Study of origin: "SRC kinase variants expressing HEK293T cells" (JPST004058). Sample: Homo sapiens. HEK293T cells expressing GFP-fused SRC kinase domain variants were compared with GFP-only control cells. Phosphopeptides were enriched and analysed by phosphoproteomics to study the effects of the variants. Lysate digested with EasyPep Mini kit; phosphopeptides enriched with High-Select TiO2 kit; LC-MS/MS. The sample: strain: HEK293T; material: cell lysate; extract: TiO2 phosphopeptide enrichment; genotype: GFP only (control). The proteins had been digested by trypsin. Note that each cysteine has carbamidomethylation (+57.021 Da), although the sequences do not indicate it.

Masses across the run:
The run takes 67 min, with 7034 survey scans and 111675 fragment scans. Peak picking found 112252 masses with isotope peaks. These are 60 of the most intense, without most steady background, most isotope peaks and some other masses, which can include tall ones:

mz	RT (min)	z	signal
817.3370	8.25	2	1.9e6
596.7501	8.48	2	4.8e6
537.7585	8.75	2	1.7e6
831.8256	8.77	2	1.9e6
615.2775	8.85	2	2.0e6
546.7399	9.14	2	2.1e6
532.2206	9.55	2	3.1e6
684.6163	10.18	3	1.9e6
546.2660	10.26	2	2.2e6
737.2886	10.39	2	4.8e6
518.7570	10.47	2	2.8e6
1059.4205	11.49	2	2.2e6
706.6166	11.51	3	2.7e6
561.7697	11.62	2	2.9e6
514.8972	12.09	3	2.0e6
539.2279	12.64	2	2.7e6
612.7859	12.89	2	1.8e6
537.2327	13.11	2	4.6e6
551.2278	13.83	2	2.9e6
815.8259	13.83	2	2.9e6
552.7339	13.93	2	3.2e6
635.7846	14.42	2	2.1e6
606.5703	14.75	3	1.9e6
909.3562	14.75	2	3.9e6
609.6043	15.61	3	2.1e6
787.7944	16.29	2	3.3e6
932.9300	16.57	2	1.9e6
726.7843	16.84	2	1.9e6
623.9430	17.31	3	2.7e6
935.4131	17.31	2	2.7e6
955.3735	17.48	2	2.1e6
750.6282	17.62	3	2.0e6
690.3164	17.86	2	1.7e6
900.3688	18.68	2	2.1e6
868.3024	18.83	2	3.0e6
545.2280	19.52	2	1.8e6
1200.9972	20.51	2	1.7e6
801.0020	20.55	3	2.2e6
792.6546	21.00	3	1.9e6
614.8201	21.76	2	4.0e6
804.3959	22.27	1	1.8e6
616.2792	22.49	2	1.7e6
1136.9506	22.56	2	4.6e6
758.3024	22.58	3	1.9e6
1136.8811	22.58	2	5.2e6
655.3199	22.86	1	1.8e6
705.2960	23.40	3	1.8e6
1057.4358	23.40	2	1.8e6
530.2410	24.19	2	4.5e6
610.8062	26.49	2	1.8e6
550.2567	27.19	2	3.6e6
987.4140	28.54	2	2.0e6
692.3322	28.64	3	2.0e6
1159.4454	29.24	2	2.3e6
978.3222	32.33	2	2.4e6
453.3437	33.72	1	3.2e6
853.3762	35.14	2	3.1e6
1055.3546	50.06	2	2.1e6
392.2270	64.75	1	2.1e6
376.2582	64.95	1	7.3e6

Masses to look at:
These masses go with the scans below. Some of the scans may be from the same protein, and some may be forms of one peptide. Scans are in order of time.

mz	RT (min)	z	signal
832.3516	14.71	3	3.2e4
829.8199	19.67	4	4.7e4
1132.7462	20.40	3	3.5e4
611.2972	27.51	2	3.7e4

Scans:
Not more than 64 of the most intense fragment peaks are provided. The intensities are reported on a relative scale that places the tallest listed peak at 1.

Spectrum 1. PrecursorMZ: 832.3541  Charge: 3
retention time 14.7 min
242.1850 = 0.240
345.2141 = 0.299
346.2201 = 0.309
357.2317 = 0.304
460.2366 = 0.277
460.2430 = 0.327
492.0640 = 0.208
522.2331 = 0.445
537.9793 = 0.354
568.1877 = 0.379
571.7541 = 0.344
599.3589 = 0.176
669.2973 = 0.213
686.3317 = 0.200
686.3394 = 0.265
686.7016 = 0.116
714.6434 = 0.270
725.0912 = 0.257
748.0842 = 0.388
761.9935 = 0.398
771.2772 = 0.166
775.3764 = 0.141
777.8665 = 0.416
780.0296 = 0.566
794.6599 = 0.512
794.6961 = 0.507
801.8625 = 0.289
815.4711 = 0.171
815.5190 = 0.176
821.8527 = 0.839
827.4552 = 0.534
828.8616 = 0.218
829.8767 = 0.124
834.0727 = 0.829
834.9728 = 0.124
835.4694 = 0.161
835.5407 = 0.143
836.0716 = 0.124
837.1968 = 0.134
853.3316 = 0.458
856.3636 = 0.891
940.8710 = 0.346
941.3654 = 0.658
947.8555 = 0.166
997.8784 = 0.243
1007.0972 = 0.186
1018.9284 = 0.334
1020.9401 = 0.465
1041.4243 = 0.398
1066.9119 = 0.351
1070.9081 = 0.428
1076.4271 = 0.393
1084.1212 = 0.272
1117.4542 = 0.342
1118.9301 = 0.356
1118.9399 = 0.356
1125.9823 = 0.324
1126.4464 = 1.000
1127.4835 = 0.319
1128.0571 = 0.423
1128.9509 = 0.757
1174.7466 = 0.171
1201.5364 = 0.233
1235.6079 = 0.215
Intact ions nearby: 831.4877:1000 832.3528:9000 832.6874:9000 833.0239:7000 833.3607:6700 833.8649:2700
Peaks accounted for: 345.2141 -> y3; 460.2430 -> y4; 686.3394 -> y6; 853.3316 -> y7; 940.8710 -> y17(2+); 997.8784 -> y18(2+); 1041.4243 -> y19(2+); 794.6599 -> y22(3+); 242.1850 -> b2; 821.8527 -> b16(2+); 1126.4464 -> b21(2+); 669.2973 -> y6-NH3; 1020.9401 -> y20-H3PO4(2+); 1118.9301 -> y21-NH3(2+); 856.3636 -> b17-H3PO4(2+); 1066.9119 -> b20-H2O(2+); 1117.4542 -> b21-H2O(2+); 1125.9823 -> b22-H3PO4(2+); 941.3654 -> y17(2+) M+1
Best match: IKN(deam)GSNPETTTSGGCHS(ph)PEDTPK
ID confidence: 0.80
Alternative assignments: IKNGSNPETTTSGGCHS(ph)PEDTPK isolated at M+1 - 0.05
The 1 Da shift has two readings: isotope or deamidation.

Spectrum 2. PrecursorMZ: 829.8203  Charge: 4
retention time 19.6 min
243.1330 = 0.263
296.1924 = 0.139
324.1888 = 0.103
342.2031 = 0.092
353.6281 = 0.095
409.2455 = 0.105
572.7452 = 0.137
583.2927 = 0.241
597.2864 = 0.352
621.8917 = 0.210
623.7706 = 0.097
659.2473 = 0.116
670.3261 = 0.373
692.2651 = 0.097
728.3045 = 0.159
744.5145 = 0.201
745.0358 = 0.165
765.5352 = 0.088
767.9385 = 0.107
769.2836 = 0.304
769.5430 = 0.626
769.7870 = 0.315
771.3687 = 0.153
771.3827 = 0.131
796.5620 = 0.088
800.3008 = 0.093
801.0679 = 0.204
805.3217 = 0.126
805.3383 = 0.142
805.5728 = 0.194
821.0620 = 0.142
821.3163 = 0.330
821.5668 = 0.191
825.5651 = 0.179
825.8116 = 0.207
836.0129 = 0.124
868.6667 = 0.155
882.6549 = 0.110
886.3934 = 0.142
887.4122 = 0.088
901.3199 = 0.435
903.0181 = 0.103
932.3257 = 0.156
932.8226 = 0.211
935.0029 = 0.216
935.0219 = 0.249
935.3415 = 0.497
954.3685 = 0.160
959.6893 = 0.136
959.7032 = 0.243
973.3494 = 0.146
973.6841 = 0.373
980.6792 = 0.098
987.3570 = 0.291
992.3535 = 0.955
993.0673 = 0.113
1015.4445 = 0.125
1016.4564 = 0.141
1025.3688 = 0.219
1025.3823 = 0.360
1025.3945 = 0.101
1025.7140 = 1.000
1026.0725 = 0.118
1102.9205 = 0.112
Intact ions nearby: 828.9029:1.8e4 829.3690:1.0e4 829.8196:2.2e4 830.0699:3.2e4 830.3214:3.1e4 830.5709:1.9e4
Peaks accounted for: 583.2927 -> y5; 670.3261 -> y6; 771.3687 -> y7; 886.3934 -> y8; 1015.4445 -> y9; 572.7452 -> y10(2+); 901.3199 -> y24(3+); 935.0029 -> y25(3+); 973.3494 -> y26(3+); 992.3535 -> y27(3+); 744.5145 -> y27(4+); 1025.3823 -> y28(3+); 769.2836 -> y28(4+); 243.1330 -> b2; 342.2031 -> b3; 887.4122 -> b9; 1016.4564 -> b10; 324.1888 -> b3-H2O; 597.2864 -> b6-H2O; 987.3570 -> b19-H3PO4(2+); 805.3217 -> p-H3PO4(4+); 825.5651 -> p-NH3(4+); 805.5728 -> p-H3PO4(4+) M+1; 825.8116 -> p-NH3(4+) M+1; 935.3415 -> y25(3+) M+1; 973.6841 -> y26(3+) M+1; 1025.7140 -> y28(3+) M+1
Best match: ELVGDTGSQEGDHEPS(ph)GS(ph)ETEEDTSSSPHR
ID confidence: 0.45
Alternative assignments: ELVGDTGSQEGDHEPS(ph)GSET(ph)EEDTSSSPHR - 0.10; ELVGDTGSQEGDHEPSGS(ph)ET(ph)EEDTSSSPHR - 0.10; ELVGDTGS(ph)QEGDHEPS(ph)GSETEEDTSSSPHR - 0.05
The peaks do not settle the modification site.

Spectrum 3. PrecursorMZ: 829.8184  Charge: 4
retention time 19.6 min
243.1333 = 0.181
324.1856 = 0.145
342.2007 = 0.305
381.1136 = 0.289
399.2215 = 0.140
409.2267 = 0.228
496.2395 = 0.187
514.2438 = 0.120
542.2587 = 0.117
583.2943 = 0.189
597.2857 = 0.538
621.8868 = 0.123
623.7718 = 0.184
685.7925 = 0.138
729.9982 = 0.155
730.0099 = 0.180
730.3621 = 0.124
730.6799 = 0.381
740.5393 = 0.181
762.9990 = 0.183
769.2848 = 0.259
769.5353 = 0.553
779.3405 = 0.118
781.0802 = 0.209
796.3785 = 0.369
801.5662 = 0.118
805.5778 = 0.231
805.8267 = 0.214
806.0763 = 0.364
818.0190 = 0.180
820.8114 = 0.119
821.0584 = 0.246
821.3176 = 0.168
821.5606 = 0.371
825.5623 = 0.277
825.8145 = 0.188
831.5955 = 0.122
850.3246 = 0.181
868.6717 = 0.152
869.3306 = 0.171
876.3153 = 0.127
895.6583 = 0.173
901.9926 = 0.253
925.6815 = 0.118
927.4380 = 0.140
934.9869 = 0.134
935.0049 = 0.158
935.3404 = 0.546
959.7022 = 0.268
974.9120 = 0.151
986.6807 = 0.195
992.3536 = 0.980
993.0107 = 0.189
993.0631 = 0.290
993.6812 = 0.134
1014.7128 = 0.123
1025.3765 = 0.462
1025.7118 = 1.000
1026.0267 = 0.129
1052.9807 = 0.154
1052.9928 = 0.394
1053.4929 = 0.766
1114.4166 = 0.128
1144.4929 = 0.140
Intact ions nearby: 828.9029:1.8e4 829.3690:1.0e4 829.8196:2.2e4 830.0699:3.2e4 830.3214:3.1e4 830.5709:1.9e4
Peaks accounted for: 409.2267 -> y3; 583.2943 -> y5; 1144.4929 -> y10; 935.0049 -> y25(3+); 992.3536 -> y27(3+); 1025.3765 -> y28(3+); 769.2848 -> y28(4+); 243.1333 -> b2; 342.2007 -> b3; 399.2215 -> b4; 514.2438 -> b5; 324.1856 -> b3-H2O; 496.2395 -> b5-H2O; 597.2857 -> b6-H2O; 825.5623 -> p-NH3(4+); 769.5353 -> y28(4+) M+1; 825.8145 -> p-NH3(4+) M+1; 1025.7118 -> y28(3+) M+1
Best match: ELVGDTGSQEGDHEPS(ph)GS(ph)ETEEDTSSSPHR
ID confidence: 0.10
Alternative assignments: ELVGDTGS(ph)QEGDHEPS(ph)GSETEEDTSSSPHR - 0.10; ELVGDTGS(ph)QEGDHEPSGS(ph)ETEEDTSSSPHR - 0.10
The peaks do not settle the modification site.

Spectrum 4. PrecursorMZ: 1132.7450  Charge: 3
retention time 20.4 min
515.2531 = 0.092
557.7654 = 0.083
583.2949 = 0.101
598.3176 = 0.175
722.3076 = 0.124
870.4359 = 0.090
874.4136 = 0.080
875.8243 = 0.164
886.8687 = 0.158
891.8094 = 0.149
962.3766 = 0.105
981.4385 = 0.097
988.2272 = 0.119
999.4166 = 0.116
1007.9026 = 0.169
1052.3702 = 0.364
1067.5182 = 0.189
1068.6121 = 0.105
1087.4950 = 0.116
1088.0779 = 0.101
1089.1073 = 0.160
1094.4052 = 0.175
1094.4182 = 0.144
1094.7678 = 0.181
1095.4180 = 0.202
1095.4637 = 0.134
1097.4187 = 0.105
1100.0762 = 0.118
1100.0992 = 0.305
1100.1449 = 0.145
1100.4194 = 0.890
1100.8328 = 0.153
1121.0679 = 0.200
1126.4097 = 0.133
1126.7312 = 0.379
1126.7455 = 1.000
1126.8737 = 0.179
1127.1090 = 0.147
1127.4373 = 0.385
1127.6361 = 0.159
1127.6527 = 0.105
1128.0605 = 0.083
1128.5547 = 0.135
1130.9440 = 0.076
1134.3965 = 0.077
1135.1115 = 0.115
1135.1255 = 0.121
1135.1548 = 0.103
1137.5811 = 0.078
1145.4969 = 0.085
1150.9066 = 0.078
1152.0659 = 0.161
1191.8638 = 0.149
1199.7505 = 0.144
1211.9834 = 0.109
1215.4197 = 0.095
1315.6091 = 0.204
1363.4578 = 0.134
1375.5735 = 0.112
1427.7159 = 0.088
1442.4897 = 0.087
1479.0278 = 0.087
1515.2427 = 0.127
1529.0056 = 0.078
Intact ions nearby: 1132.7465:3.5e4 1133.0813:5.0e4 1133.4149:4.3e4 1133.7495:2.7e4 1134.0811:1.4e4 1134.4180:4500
Peaks accounted for: none
Best match: not identified

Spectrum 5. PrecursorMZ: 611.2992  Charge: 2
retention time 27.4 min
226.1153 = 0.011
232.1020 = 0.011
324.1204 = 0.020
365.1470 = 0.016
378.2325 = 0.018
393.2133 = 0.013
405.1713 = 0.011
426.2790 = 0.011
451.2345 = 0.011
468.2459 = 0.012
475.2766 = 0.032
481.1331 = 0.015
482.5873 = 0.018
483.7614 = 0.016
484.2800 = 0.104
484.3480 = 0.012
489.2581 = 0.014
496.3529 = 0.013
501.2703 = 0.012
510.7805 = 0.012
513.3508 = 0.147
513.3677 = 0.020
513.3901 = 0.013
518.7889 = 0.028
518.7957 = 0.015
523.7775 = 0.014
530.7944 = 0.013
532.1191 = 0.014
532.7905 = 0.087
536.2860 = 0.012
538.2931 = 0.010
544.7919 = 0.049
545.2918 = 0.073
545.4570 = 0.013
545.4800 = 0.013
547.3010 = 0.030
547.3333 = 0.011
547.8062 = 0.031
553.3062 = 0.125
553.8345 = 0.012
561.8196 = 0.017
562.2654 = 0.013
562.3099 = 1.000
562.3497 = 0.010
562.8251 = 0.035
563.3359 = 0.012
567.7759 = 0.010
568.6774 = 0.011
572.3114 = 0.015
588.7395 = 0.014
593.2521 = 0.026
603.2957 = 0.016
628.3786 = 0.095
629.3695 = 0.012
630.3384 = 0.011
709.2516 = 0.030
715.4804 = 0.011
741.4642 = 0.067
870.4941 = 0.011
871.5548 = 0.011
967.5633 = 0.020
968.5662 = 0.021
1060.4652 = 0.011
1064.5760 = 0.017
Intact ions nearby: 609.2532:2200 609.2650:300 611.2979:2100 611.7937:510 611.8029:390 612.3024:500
Peaks accounted for: none
Best match: not identified

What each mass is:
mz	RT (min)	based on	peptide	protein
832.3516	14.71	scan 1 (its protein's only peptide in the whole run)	IKN(deam)GSNPETTTSGGCHS(ph)PEDTPK (uncertain)	GOLGA2 (rests on one peptide)
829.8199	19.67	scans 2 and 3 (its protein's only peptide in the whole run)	ELVGDTGSQEGDHEPS(ph)GS(ph)ETEEDTSSSPHR (only a guess)	SMIM13, if the peptide is right (rests on one peptide)
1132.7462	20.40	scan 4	unlabelled	-
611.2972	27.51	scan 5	unlabelled	-